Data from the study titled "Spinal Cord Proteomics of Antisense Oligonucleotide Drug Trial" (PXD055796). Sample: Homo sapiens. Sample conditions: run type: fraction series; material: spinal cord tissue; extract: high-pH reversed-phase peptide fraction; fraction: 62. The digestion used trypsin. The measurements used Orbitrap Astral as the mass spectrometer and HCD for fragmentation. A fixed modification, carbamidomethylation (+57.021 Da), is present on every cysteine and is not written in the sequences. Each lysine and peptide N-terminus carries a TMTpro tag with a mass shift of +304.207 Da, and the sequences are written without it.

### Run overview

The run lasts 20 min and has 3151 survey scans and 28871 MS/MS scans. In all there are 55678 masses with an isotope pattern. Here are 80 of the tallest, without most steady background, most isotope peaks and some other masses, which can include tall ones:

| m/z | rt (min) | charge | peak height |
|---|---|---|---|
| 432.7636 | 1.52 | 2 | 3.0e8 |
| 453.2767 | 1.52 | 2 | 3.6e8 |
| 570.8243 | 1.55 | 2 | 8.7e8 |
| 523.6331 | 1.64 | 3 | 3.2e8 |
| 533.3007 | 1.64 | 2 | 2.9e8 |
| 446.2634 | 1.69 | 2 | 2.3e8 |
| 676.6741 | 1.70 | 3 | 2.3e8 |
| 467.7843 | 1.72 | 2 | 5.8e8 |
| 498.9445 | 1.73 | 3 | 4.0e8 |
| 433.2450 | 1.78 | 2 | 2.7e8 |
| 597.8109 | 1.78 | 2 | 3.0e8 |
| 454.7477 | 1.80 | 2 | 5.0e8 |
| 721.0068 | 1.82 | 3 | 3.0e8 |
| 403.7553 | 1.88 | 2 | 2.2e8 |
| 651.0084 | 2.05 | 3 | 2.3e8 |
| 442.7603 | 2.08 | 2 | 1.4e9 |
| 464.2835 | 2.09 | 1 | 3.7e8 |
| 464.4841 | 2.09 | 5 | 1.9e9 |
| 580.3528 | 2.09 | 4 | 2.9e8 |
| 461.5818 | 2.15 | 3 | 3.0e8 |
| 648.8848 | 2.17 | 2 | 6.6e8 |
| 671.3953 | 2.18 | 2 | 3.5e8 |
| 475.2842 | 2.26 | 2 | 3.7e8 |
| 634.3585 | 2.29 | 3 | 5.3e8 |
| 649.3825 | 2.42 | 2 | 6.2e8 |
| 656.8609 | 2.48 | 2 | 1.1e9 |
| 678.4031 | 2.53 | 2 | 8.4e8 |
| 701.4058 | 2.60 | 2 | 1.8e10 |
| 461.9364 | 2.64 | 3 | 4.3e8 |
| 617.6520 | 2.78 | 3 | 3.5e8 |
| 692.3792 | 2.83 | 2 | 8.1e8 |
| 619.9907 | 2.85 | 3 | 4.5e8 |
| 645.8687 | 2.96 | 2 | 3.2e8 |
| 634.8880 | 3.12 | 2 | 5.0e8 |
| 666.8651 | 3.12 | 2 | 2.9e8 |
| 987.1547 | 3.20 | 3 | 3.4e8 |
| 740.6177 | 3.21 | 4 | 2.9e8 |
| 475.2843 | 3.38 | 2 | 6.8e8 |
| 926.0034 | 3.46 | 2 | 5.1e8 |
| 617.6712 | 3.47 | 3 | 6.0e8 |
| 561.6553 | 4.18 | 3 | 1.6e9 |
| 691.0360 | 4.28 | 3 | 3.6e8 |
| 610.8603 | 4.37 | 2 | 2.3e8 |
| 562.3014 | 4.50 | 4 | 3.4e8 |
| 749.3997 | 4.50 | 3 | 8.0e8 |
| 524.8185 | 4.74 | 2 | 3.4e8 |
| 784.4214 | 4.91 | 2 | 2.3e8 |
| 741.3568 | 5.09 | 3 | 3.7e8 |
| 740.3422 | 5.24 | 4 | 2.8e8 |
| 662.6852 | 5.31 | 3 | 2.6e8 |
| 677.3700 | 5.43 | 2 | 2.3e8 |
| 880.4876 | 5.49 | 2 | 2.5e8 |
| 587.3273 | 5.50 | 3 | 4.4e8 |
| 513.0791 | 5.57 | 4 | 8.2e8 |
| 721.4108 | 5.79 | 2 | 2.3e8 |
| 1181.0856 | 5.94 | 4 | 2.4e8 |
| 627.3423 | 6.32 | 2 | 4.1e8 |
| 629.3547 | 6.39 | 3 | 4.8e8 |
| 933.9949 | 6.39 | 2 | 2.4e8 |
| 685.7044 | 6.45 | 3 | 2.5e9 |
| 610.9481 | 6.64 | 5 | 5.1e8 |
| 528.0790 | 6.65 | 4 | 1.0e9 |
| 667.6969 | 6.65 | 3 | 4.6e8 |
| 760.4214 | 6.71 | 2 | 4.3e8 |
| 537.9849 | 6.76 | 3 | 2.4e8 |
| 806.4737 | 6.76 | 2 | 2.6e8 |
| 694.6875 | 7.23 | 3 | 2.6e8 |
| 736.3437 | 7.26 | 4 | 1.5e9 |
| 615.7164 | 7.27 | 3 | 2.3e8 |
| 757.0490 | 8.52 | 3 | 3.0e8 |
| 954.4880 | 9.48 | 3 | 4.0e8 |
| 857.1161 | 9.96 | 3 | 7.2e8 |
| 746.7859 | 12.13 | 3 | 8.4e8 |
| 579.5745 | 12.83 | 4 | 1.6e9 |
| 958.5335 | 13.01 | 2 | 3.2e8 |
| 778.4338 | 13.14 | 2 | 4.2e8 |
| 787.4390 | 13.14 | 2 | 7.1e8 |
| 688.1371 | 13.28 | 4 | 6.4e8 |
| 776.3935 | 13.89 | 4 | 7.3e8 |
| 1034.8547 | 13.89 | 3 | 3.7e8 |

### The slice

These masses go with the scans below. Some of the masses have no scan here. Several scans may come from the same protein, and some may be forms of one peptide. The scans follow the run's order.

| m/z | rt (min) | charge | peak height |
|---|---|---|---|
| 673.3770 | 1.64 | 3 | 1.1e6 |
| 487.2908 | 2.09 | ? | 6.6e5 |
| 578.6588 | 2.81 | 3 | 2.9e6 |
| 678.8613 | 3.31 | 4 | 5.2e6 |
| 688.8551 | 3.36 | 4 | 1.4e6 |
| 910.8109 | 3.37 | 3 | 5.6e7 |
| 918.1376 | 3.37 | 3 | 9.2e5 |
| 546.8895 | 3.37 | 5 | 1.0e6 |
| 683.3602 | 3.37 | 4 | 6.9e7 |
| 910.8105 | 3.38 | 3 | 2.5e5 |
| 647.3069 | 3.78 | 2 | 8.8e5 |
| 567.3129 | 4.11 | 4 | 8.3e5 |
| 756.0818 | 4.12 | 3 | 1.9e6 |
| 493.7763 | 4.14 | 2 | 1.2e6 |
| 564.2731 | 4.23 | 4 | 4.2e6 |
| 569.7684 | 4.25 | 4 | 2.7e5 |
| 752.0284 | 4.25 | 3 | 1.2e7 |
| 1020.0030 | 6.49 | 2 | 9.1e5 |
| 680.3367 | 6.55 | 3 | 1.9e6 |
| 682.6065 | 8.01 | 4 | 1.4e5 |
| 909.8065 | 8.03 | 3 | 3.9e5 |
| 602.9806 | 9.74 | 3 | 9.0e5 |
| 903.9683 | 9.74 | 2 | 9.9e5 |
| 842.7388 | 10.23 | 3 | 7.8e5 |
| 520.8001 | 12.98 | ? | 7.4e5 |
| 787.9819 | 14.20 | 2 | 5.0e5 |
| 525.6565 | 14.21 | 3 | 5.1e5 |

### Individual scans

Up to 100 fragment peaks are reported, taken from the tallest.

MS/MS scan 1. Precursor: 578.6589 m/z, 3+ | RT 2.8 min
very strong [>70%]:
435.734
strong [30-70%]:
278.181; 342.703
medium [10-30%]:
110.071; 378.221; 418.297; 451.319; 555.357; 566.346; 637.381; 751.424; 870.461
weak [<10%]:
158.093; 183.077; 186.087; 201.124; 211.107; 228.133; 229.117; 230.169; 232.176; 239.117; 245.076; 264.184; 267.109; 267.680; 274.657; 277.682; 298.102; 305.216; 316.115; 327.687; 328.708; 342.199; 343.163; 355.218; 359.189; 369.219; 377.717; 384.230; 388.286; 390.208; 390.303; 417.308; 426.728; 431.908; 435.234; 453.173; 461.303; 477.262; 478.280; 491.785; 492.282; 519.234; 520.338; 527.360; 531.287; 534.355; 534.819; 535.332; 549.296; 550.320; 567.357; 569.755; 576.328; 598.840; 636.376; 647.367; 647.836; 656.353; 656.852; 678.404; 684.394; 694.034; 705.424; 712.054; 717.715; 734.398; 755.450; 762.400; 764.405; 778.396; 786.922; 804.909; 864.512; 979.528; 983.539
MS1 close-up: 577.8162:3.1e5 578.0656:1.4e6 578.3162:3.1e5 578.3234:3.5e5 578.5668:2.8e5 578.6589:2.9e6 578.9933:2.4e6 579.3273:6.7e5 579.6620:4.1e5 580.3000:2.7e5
Fragment ions: y1 = 451.319, y2 = 566.346, y3 = 637.381, y4 = 751.424, y5 = 864.512, y6 = 979.528, b1 = 418.297, b2 = 555.357, b2^2 = 278.181, b3 = 684.394, b3^2 = 342.703, b4^2 = 378.221, b5 = 870.461, b5^2 = 435.734, b6 = 983.539, b6^2 = 492.282, b7^2 = 549.296, y4-17 = 734.398, b4-18^2 = 369.219, b5-18^2 = 426.728, a1 = 390.303, a2 = 527.360, internal NA-28 = 158.093, internal NA = 186.087, internal DI-28 = 201.124, internal IN = 228.133, internal DI = 229.117, internal HE = 267.109, internal EAD-18 = 298.102, internal EAD = 316.115, internal HEAD = 453.173, immonium H = 110.071, tag ion = 305.216
Peptide matches:
* IHEADINADK - 99%

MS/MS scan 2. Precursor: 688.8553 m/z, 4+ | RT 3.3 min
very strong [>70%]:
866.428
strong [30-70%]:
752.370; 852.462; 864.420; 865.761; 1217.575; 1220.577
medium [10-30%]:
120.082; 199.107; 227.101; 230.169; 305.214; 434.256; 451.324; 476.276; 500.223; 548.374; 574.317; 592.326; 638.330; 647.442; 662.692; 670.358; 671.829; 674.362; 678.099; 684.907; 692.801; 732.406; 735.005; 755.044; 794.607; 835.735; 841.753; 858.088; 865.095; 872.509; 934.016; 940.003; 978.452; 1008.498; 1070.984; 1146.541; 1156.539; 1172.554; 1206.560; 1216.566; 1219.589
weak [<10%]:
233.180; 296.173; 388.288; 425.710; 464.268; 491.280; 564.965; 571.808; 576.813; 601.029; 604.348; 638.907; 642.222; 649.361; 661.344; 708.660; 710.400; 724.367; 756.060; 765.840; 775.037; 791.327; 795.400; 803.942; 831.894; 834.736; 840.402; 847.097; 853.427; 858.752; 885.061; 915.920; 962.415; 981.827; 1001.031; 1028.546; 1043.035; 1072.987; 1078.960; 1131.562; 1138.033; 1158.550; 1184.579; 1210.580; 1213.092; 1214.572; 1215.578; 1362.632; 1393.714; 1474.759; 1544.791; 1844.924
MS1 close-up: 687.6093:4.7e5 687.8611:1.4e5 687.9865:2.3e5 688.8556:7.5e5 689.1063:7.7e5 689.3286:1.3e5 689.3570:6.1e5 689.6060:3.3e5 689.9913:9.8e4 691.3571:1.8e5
Fragment ions: y1 = 451.324, y3 = 647.442, y6^2 = 684.907, y8^2 = 803.942, y9^2 = 852.462, y12^2 = 1001.031, y14^2 = 1131.562, b1 = 434.256, b2 = 491.280, b3 = 592.326, b4 = 752.370, b6 = 978.452, b8 = 1146.541, b3-18 = 574.317, tag ion = 305.214
Peptide matches:
* EGTCPEAPTDECKPVK with a sodium ion in place of a proton (+21.982 Da); the site is not settled - 90%

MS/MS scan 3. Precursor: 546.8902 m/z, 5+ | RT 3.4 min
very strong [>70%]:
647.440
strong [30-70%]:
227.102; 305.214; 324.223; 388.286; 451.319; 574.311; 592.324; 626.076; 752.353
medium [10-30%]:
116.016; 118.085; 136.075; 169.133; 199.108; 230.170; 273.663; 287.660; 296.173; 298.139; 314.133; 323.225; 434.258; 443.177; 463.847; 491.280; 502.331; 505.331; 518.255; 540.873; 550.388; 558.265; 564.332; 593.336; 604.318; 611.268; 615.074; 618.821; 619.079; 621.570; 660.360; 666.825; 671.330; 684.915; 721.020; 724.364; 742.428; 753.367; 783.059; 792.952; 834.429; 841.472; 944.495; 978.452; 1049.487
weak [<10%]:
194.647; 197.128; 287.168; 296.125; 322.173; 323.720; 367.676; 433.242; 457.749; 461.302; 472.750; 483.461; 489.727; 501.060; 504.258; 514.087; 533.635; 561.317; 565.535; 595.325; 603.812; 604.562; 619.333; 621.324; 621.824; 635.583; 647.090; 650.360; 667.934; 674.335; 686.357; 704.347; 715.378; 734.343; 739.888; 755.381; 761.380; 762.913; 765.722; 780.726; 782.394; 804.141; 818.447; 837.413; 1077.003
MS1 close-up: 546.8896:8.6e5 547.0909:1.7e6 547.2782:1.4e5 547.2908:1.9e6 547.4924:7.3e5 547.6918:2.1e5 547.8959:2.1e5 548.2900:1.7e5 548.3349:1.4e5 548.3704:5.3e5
Against scan 2, the neutral mass is about 21.98 Da lighter. Shared peaks include scan 2's b1, b2, b3, b4, b6, y1, y3 and y6^2. Shifted by that mass, divided by the ion's charge: scan 2's y8^2 to 792.952, y9^2 to 841.472.
Fragment ions: y1 = 451.319, y2 = 550.388, y3 = 647.440, y3^2 = 324.223, y6^2 = 684.915, y7^2 = 742.428, y8^2 = 792.952, y9^2 = 841.472, y9^3 = 561.317, y12^3 = 660.360, b1 = 434.258, b2 = 491.280, b3 = 592.324, b4 = 752.353, b6 = 978.452, b7 = 1049.487, b3-18 = 574.311, b4-18 = 734.343, a3 = 564.332, a4 = 724.364, internal PTD-18 = 296.125, internal PEA = 298.139, internal PTD = 314.133, internal PTDE = 443.177, internal PEAPTD = 611.268, internal DECK = 837.413, tag ion = 305.214
Peptide matches:
* EGTCPEAPTDECKPVK - 99%

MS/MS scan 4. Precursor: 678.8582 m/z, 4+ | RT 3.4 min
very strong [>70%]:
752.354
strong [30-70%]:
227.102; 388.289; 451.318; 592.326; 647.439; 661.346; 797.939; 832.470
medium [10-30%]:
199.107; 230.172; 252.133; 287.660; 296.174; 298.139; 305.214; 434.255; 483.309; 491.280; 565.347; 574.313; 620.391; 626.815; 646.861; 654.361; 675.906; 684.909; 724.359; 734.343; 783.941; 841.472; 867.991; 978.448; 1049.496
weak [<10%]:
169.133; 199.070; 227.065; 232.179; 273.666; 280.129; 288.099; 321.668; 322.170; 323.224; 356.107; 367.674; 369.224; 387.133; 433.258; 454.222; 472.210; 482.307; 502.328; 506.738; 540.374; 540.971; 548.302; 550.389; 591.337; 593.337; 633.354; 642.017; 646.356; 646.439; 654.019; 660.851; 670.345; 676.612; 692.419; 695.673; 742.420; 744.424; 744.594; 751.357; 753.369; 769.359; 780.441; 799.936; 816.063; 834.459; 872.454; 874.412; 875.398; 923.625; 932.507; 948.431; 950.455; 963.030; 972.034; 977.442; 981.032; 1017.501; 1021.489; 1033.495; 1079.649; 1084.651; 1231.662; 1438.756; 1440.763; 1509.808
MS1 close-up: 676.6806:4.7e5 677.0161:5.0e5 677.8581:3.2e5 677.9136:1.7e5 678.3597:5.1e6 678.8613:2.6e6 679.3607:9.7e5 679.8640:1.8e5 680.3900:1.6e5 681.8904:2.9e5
Compared with scan 3, this peptide measures about 18.01 Da lighter. The peaks in common include scan 3's b4, b6, b7, y1, y2, y3, y6^2 and y7^2. Moved by the same mass, divided by the ion's charge: that scan's y8^2 to 783.941, y9^2 to 832.470, y12^3 to 654.361.
Fragment ions: y1 = 451.318, y2 = 550.389, y3 = 647.439, y4^2 = 540.374, y5^2 = 620.391, y6^2 = 684.909, y7^2 = 742.420, y8^2 = 783.941, y9^2 = 832.470, y10^2 = 867.991, y11^2 = 932.507, y12^2 = 981.032, y12^3 = 654.361, b1 = 434.255, b2 = 491.280, b3 = 592.326, b4 = 752.354, b6 = 978.448, b7 = 1049.496, b13^2 = 1033.495, y6-18^2 = 675.906, y12-18^2 = 972.034, b3-18 = 574.313, b4-18 = 734.343, a4 = 724.359, a6 = 950.455, a7 = 1021.489, internal T(-18.01)D = 199.070, internal PE-28 = 199.107, internal PE = 227.102, internal APT(-18.01) = 252.133, internal PEA-18 = 280.129, internal PEA = 298.139, internal CPE = 387.133, internal CK-28 = 565.347, internal CK = 593.337, internal PT(-18.01)DECK = 1017.501, tag ion = 305.214
Peptide matches:
* EGTCPEAPT(-18.01)DECKPVK - 75%
* EGTCPEAPTD(-18.01)ECKPVK - 5%
* EGTCPEAPTDE(-18.01)CKPVK - 5%
These differ only in where the modification sits.

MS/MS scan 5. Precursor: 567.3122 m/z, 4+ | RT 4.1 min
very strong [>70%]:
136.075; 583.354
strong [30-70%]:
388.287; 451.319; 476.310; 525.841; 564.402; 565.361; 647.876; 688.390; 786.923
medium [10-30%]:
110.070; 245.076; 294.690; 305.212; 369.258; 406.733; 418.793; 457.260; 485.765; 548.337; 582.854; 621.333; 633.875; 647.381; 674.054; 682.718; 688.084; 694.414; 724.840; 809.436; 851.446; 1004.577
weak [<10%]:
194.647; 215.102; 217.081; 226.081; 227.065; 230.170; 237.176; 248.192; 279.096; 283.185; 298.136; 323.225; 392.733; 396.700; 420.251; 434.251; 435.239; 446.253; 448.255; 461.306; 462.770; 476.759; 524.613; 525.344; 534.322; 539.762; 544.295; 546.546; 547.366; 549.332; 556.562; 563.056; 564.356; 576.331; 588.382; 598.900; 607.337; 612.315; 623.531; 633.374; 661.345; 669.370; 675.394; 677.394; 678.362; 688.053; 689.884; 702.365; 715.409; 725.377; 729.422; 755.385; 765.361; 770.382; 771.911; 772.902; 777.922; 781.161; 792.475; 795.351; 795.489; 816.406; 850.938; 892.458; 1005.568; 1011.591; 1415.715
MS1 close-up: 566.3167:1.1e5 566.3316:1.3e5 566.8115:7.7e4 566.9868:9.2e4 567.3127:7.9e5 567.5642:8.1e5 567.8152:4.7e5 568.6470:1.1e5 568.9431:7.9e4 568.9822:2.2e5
Fragment ions: y1 = 451.319, y2 = 565.361, y2^2 = 283.185, y3 = 694.414, y4 = 809.436, y10^2 = 765.361, b1^2 = 369.258, b2^2 = 418.793, b3^2 = 476.310, b4^2 = 525.841, b5^2 = 583.354, b6^2 = 647.876, b7^2 = 729.422, b8^2 = 786.923, b9^2 = 851.446, y2-17 = 548.337, y4-17^2 = 396.700, b8-18^2 = 777.922, precursor-17^4 = 563.056, internal VD = 215.102, internal DE-28 = 217.081, internal DE-18 = 227.065, internal DE = 245.076, internal YD = 279.096, immonium Y = 136.075, tag ion = 305.212
Peptide matches:
* KVDVDEYDENK - 99%

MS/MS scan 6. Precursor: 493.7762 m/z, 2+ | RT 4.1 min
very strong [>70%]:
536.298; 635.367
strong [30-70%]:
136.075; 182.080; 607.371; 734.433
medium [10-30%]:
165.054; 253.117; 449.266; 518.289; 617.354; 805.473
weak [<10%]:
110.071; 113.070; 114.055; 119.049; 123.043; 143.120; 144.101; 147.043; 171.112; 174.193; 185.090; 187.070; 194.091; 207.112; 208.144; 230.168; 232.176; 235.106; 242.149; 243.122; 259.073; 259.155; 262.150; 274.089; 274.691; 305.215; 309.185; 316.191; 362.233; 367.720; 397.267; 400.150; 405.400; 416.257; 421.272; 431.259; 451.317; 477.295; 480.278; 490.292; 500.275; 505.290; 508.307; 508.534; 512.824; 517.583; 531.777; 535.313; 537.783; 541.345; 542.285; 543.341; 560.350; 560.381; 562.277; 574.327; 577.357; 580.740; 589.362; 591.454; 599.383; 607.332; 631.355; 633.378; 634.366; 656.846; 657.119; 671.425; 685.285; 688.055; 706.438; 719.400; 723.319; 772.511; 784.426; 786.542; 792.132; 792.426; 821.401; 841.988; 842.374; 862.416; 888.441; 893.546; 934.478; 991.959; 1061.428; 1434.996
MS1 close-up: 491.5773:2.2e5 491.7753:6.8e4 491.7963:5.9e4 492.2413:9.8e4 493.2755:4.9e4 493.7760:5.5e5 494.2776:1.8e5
Fragment ions: y1 = 182.080, y2 = 253.117, b1 = 362.233, b2 = 449.266, b3 = 536.298, b4 = 635.367, b5 = 734.433, b6 = 805.473, y2-18 = 235.106, b2-18 = 431.259, b3-18 = 518.289, b4-18 = 617.354, a2 = 421.272, a3 = 508.307, a4 = 607.371, a5 = 706.438, internal VA = 171.112, immonium Y = 136.075, tag ion = 305.215
Peptide matches:
* GSSVVAY - 99%

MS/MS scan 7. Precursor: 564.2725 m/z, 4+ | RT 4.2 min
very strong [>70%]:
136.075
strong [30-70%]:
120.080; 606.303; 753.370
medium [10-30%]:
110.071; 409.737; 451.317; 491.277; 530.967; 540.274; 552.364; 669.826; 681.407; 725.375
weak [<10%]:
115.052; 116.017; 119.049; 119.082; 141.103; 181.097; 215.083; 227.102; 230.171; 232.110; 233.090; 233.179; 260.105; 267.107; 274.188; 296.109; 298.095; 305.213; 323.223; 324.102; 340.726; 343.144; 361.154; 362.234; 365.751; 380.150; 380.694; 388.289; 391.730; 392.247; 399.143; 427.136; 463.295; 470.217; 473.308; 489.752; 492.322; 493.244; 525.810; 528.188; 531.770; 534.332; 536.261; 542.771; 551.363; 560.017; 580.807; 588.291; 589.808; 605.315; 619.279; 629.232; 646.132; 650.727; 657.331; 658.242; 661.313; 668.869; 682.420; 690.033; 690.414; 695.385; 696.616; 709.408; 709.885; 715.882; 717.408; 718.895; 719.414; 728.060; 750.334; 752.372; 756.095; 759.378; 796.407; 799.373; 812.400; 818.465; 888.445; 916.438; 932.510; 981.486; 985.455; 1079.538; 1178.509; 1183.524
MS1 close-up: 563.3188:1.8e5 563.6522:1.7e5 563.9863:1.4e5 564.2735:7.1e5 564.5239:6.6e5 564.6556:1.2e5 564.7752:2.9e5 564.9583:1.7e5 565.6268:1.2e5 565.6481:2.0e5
Fragment ions: y1 = 451.317, y2 = 552.364, y3 = 681.407, y4 = 818.465, y4^2 = 409.737, y5^2 = 489.752, y6 = 1079.538, y6^2 = 540.274, y7^2 = 589.808, y8^2 = 669.826, b1 = 362.234, b2 = 491.277, b3 = 606.303, b4 = 753.370, b5 = 916.438, y7-18^2 = 580.807, y8-17^2 = 661.313, b3-18 = 588.291, a4 = 725.375, precursor-17^4 = 560.017, internal CV-28 = 232.110, internal CV = 260.105, internal HE = 267.107, internal CH = 298.095, internal YC = 324.102, internal CVT-18 = 343.144, internal CVT = 361.154, internal TCH = 399.143, internal CHE = 427.136, internal TCHE = 528.188, immonium H = 110.071, immonium F = 120.080, immonium Y = 136.075, tag ion = 305.213
Peptide matches:
* GEDFYCVTCHETK - 99%

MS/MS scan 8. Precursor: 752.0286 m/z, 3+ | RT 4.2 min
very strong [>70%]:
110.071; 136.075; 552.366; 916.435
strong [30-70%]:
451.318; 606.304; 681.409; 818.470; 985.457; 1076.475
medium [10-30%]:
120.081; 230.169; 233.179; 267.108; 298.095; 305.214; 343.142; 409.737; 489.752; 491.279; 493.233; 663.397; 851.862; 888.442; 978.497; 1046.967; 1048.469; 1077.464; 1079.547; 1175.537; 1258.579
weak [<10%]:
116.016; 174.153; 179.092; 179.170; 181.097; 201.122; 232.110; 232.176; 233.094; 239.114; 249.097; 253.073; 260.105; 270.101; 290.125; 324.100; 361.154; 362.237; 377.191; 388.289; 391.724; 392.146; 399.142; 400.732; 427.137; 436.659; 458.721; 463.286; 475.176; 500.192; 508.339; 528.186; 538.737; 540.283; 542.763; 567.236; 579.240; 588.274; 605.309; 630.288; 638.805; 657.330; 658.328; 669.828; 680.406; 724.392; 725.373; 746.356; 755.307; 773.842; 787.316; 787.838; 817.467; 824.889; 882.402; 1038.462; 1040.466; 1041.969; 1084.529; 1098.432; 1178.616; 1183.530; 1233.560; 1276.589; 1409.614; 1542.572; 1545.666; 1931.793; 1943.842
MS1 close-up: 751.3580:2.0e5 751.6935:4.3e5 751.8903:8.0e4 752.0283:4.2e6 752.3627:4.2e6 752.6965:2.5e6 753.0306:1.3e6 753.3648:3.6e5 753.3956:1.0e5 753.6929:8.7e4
Same neutral mass as scan 7, at another charge and at about the same time. The peaks in common include scan 7's y2, y3, y4, y4^2, y5^2, y6, y6^2 and y8^2.
Fragment ions: y1 = 451.318, y2 = 552.366, y3 = 681.409, y4 = 818.470, y4^2 = 409.737, y5 = 978.497, y5^2 = 489.752, y6 = 1079.547, y6^2 = 540.283, y7 = 1178.616, y8^2 = 669.828, y10^2 = 824.889, y11^2 = 882.402, b1 = 362.237, b2 = 491.279, b3 = 606.304, b5 = 916.435, b6 = 1076.475, b7 = 1175.537, b8 = 1276.589, b11^2 = 851.862, y3-18 = 663.397, y4-18^2 = 400.732, b8-18 = 1258.579, a2 = 463.286, a5 = 888.442, a6 = 1048.469, precursor-17^3 = 746.356, internal VT = 201.122, internal CV-28 = 232.110, internal HE-28 = 239.114, internal HE-18 = 249.097, internal CV = 260.105, internal HE = 267.108, internal CH-28 = 270.101, internal CH = 298.095, internal YC = 324.100, internal CVT-18 = 343.142, internal CVT = 361.154, internal EDF = 392.146, internal TCH = 399.142, internal CHE = 427.137, internal TCHE = 528.186, immonium H = 110.071, immonium F = 120.081, immonium Y = 136.075, tag ion = 305.214
Peptide matches:
* GEDFYCVTCHETK - 99%

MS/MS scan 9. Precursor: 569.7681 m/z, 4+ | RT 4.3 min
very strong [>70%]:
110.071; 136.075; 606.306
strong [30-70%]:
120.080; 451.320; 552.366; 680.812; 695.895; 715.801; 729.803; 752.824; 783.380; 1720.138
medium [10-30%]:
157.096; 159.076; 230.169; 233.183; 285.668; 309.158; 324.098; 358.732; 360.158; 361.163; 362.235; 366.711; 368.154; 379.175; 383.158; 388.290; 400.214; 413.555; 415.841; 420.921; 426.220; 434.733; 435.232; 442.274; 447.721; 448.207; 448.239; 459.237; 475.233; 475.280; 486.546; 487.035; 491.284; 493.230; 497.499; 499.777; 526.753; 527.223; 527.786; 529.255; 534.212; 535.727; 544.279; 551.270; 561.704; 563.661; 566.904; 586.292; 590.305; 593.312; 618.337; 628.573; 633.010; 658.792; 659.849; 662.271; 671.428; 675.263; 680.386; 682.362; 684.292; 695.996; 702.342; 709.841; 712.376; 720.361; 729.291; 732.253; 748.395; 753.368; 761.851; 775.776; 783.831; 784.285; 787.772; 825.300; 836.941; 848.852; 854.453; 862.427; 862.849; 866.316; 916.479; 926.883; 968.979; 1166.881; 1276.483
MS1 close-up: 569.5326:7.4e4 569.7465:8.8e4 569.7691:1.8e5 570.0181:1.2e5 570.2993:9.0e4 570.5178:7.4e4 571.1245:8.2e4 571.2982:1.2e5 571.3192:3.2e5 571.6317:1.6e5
Against scan 8, this peptide measures about 21.98 Da heavier. Shared peaks include that scan's b1, b2, b3, y1 and y2. Moved by the same mass, divided by the ion's charge: scan 8's b11^2 to 862.849, y6^2 to 551.270, y8^2 to 680.812.
Fragment ions: y1 = 451.320, y2 = 552.366, y6^2 = 551.270, y8^2 = 680.812, b1 = 362.235, b2 = 491.284, b3 = 606.306, b4 = 753.368, b11^2 = 862.849, immonium H = 110.071, immonium F = 120.080, immonium Y = 136.075
Peptide matches:
* GEDFYCVTCHETK with a sodium ion in place of a proton (+21.982 Da); the site is not settled - 90%

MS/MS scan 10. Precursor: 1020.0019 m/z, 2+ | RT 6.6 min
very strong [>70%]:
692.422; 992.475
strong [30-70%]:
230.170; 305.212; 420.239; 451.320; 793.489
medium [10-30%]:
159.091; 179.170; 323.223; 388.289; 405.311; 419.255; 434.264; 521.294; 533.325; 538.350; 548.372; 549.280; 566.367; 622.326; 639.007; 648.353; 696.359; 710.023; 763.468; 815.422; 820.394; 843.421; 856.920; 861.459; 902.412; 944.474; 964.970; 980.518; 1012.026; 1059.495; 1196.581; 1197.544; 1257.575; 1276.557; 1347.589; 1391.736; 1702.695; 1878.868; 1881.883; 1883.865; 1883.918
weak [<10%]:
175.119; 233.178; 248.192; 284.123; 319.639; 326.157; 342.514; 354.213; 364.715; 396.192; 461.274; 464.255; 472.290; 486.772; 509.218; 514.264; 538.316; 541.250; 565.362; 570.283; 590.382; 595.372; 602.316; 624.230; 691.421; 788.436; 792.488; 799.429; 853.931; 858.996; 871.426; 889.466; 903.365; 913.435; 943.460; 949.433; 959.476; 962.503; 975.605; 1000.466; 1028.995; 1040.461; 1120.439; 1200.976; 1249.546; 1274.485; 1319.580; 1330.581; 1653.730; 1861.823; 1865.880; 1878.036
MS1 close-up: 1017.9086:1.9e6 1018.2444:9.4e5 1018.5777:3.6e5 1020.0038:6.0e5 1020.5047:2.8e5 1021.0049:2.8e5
Fragment ions: y1 = 451.320, y2 = 538.350, y3 = 595.372, y4 = 692.422, y5 = 763.468, y7 = 980.518, y9 = 1196.581, b1 = 420.239, b2 = 549.280, b3 = 696.359, b4 = 843.421, b6 = 1059.495, b8 = 1276.557, b9 = 1347.589, y7-18 = 962.503, a2 = 521.294, a4 = 815.422, tag ion = 305.212
Peptide matches:
* DEFFSEGCAPGSK - 99%

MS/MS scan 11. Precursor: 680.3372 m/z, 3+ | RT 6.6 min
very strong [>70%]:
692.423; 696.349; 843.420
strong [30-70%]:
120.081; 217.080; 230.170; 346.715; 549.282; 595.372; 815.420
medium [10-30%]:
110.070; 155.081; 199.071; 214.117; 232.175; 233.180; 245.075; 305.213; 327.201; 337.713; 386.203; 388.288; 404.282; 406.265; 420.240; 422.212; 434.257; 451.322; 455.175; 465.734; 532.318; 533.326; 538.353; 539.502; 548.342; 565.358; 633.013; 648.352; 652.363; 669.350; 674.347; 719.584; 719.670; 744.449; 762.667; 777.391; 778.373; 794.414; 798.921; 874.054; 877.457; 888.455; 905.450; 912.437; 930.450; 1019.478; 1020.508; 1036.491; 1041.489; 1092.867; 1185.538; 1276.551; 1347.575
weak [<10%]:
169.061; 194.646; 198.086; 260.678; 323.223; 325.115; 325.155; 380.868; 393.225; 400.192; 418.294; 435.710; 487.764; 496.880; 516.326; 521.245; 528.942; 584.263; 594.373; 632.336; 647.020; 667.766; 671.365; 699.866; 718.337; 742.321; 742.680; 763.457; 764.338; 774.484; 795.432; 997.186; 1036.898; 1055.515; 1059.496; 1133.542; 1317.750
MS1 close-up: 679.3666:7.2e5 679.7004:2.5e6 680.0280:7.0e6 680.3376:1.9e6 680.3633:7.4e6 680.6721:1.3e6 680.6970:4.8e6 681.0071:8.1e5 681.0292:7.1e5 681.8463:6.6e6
The same neutral mass as scan 10, at another charge and at about the same time. Shared peaks include scan 10's b6, b8, b9, y1, y2, y3, y4 and y5.
Fragment ions: y1 = 451.322, y2 = 538.353, y3 = 595.372, y4 = 692.423, y4^2 = 346.715, y5 = 763.457, b1 = 420.240, b2 = 549.282, b3 = 696.349, b4 = 843.420, b5 = 930.450, b6 = 1059.496, b8 = 1276.551, b9 = 1347.575, y2-18^2 = 260.678, y4-18^2 = 337.713, b5-18 = 912.437, b6-18 = 1041.489, a4 = 815.420, immonium F = 120.081, tag ion = 305.213
Peptide matches:
* DEFFSEGCAPGSK - 99%

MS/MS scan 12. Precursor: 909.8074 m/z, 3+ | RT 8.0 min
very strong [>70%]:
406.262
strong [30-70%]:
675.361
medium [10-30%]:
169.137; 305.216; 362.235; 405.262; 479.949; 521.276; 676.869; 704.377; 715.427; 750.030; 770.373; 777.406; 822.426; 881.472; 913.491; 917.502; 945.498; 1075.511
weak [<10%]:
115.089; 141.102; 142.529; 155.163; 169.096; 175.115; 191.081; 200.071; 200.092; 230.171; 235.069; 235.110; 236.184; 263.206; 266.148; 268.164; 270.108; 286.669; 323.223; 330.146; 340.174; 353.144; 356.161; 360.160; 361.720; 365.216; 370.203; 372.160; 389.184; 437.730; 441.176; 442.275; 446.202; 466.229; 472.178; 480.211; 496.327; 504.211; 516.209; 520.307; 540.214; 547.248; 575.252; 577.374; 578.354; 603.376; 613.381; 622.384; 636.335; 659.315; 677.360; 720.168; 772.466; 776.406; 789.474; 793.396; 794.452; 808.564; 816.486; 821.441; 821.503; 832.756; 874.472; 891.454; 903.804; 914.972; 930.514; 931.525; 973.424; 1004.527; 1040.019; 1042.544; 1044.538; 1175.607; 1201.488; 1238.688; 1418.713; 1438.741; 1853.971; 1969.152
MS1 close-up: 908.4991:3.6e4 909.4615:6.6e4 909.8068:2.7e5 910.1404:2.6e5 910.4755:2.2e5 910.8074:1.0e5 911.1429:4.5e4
Fragment ions: y3 = 715.427, y4 = 816.486, y5 = 930.514, y9 = 1418.713, y14 = 1853.971, b1 = 362.235, b3 = 520.307, b5 = 777.406, b6 = 874.472, b7 = 945.498, b8 = 1042.544, b10 = 1238.688, b12 = 1438.741, y5-17 = 913.491, y7-17 = 1175.607, y8-18^2 = 636.335, a7 = 917.502, precursor-18^3 = 903.804, tag ion = 305.216
Peptide matches:
* GGTQEPAPVPAEPFDNTTYK - 99%

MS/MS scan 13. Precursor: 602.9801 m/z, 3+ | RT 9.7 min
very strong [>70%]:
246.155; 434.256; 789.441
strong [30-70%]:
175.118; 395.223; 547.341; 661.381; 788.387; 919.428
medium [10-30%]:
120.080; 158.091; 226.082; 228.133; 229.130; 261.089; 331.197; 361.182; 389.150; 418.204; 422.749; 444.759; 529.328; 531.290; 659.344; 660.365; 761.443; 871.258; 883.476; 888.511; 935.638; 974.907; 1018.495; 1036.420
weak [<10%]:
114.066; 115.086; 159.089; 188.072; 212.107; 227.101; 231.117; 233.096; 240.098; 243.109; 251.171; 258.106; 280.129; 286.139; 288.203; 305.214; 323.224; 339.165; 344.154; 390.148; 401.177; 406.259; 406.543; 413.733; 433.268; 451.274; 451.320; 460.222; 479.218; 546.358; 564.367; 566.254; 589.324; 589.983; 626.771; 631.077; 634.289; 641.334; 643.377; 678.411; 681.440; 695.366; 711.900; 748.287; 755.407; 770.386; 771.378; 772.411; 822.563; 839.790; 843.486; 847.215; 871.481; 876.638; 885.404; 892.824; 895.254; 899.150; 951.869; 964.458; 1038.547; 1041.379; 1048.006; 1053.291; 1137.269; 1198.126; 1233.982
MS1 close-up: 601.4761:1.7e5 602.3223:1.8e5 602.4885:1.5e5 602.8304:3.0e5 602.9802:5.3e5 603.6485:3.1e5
Fragment ions: y1 = 175.118, y2 = 246.155, y3 = 361.182, y4 = 418.204, y5 = 531.290, y6 = 659.344, y7 = 788.387, y8 = 919.428, y8^2 = 460.222, y9 = 1018.495, b1 = 434.256, b2 = 547.341, b3 = 661.381, b4 = 789.441, b5 = 888.511, y1-17 = 158.091, y2-17 = 229.130, y3-17 = 344.154, y4-17 = 401.177, y6-18 = 641.334, y7-18 = 770.386, b2-18 = 529.328, b3-18 = 643.377, b4-17 = 772.411, b5-17 = 871.481, a1 = 406.259, a4 = 761.443, internal LN = 228.133, internal VM = 231.117, internal ME-28 = 233.096, internal EQ-18 = 240.098, internal NQ = 243.109, internal EQ = 258.106, internal ME = 261.089, internal LGD = 286.139, internal MEQ = 389.150, tag ion = 305.214
Peptide matches:
* ELNQVMEQLGDAR - 99%

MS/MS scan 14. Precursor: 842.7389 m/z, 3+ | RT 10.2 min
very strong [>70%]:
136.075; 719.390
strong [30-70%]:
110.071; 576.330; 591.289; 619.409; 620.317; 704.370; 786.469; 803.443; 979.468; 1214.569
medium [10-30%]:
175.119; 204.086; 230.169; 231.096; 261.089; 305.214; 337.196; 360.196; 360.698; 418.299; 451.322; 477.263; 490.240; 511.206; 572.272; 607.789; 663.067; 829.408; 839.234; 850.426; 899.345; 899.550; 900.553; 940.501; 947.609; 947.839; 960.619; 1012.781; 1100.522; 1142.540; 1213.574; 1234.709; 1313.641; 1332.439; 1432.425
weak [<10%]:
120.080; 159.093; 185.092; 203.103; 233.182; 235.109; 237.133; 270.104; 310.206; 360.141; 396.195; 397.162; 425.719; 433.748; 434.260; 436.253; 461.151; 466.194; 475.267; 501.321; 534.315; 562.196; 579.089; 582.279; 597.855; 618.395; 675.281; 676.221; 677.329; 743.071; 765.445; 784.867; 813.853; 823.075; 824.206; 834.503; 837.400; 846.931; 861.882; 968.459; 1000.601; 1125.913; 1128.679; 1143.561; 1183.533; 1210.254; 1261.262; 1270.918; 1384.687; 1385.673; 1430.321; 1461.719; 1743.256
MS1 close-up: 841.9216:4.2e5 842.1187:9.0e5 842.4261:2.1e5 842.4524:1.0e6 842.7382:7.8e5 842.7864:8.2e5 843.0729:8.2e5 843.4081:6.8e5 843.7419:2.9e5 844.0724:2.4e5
Fragment ions: y1 = 175.119, y3 = 490.240, y4 = 591.289, y5 = 704.370, y6 = 803.443, y7 = 940.501, y8 = 1100.522, y9 = 1214.569, y9^2 = 607.789, y10 = 1313.641, y11 = 1384.687, b1 = 434.260, b3 = 620.317, b4 = 719.390, b5 = 850.426, b6 = 979.468, b7 = 1142.540, b8 = 1213.574, b14^2 = 968.459, internal YA = 235.109, internal HV = 237.133, internal ME = 261.089, internal CHV = 397.162, internal VNCH = 511.206, immonium H = 110.071, immonium Y = 136.075, immonium W = 159.093, tag ion = 305.214
Peptide matches:
* EADVMEYAVNCHVITWER - 99%

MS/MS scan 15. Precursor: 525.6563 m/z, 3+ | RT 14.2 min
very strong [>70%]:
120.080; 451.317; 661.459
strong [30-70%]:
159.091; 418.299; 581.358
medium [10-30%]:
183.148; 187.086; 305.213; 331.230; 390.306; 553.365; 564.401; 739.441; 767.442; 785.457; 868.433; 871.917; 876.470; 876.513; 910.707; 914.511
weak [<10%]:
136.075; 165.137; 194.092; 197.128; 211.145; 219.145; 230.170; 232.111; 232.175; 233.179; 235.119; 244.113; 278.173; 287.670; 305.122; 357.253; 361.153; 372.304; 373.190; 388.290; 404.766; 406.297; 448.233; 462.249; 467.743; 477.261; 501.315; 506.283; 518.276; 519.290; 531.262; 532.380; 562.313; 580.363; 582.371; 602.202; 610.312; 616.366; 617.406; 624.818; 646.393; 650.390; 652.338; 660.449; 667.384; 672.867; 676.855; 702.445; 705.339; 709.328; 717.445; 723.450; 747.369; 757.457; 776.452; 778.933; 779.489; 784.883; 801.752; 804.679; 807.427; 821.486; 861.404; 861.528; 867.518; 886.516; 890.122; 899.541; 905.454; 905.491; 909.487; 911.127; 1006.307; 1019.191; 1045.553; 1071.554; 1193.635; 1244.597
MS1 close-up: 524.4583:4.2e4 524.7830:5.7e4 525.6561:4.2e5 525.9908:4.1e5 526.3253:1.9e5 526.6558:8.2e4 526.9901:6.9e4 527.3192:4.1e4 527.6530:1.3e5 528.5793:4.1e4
Fragment ions: y1 = 451.317, y2 = 564.401, y3 = 661.459, y3^2 = 331.230, y4^2 = 404.766, b1 = 418.299, b2 = 581.358, b3 = 767.442, b4 = 914.511, a1 = 390.306, a2 = 553.365, a3 = 739.441, a4 = 886.516, internal PL-28 = 183.148, internal PL = 211.145, immonium F = 120.080, immonium Y = 136.075, immonium W = 159.091, tag ion = 305.213
Peptide matches:
* LYWFPLK - 95%

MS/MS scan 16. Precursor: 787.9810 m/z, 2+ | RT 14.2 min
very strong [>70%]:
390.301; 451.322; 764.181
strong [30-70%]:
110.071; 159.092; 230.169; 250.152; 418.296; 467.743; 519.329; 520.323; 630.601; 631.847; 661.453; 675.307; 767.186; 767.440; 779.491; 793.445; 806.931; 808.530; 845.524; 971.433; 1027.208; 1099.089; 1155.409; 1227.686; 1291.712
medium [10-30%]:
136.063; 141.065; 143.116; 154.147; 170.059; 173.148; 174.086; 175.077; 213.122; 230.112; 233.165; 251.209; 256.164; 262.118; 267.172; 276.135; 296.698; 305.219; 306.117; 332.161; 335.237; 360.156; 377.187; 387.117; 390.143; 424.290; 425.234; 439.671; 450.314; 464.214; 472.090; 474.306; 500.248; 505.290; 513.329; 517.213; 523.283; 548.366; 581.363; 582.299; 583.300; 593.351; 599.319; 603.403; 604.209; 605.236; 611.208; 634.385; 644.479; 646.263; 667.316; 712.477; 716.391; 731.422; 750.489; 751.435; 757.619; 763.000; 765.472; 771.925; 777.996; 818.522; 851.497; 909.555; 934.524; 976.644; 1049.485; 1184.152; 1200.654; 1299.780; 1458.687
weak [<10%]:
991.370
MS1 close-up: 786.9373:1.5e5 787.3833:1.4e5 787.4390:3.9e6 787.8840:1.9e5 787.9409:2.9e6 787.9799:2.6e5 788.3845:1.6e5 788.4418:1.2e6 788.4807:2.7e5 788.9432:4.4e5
Same neutral mass as scan 15, in a different charge state and at about the same time. The peaks in common include scan 15's b1, b2, b3, y1 and y3.
Fragment ions: y1 = 451.322, y3 = 661.453, y4 = 808.530, b1 = 418.296, b2 = 581.363, b3 = 767.440, a1 = 390.301, immonium W = 159.092
Peptide matches:
* LYWFPLK - 85%
* none of these - 15%

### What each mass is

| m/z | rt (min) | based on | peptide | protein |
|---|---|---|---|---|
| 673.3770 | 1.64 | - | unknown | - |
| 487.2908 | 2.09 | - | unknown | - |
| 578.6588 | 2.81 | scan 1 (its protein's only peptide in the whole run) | IHEADINADK | SERINC3 (rests on one peptide) |
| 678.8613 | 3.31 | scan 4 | EGTCPEAPT(-18.01)DECKPVK (site uncertain) | TF |
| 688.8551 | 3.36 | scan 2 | EGTCPEAPTDECKPVK plus a sodium ion in place of a proton (+21.982 Da), site not determined | TF |
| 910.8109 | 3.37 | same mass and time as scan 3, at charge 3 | EGTCPEAPTDECKPVK | TF |
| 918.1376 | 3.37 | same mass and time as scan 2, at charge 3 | EGTCPEAPTDECKPVK and a sodium ion in place of a proton (+21.982 Da), position not fixed by the fragments | TF |
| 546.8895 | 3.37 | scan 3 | EGTCPEAPTDECKPVK | TF |
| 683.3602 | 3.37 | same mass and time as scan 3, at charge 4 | EGTCPEAPTDECKPVK | TF |
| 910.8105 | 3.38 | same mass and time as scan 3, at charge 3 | EGTCPEAPTDECKPVK | TF |
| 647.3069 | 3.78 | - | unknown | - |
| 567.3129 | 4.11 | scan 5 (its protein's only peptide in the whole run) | KVDVDEYDENK | ARPC5 (rests on one peptide) |
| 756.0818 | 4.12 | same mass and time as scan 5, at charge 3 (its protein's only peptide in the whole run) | KVDVDEYDENK | ARPC5 (rests on one peptide) |
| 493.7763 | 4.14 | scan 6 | GSSVVAY | FHL1 (or a close relative) |
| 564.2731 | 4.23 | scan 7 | GEDFYCVTCHETK | FHL1 (or a close relative) |
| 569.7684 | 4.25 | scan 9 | GEDFYCVTCHETK + a sodium ion in place of a proton (+21.982 Da) (site open) | FHL1 (or a close relative) |
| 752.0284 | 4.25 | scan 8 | GEDFYCVTCHETK | FHL1 (or a close relative) |
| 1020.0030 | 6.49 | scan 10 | DEFFSEGCAPGSK | TF |
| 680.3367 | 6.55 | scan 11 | DEFFSEGCAPGSK | TF |
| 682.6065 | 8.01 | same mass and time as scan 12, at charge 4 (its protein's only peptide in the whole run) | GGTQEPAPVPAEPFDNTTYK | NDUFV3 (rests on one peptide) |
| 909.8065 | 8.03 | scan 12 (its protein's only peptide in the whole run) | GGTQEPAPVPAEPFDNTTYK | NDUFV3 (rests on one peptide) |
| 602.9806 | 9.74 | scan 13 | ELNQVMEQLGDAR | SMC1A |
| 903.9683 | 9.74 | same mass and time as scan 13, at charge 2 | ELNQVMEQLGDAR | SMC1A |
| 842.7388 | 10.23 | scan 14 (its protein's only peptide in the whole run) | EADVMEYAVNCHVITWER | PTDSS1 (rests on one peptide) |
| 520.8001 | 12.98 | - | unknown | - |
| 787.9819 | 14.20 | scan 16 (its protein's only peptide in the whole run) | LYWFPLK | CERS1 (rests on one peptide) |
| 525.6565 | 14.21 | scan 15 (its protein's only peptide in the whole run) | LYWFPLK | CERS1 (rests on one peptide) |

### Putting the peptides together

- Scans 2, 3, 4, 10 and 11: 2 peptides of Serotransferrin (TF, P02787). These scans cover residues 347-362 and 496-508 of its 698 residues.
- Scans 6, 7, 8 and 9: 2 peptides of Isoform 1 of Four and a half LIM domains protein 1 (FHL1, Q13642-1). These scans cover residues 145-157 and 234-240 of its 280 residues. Each could also come from a close relative.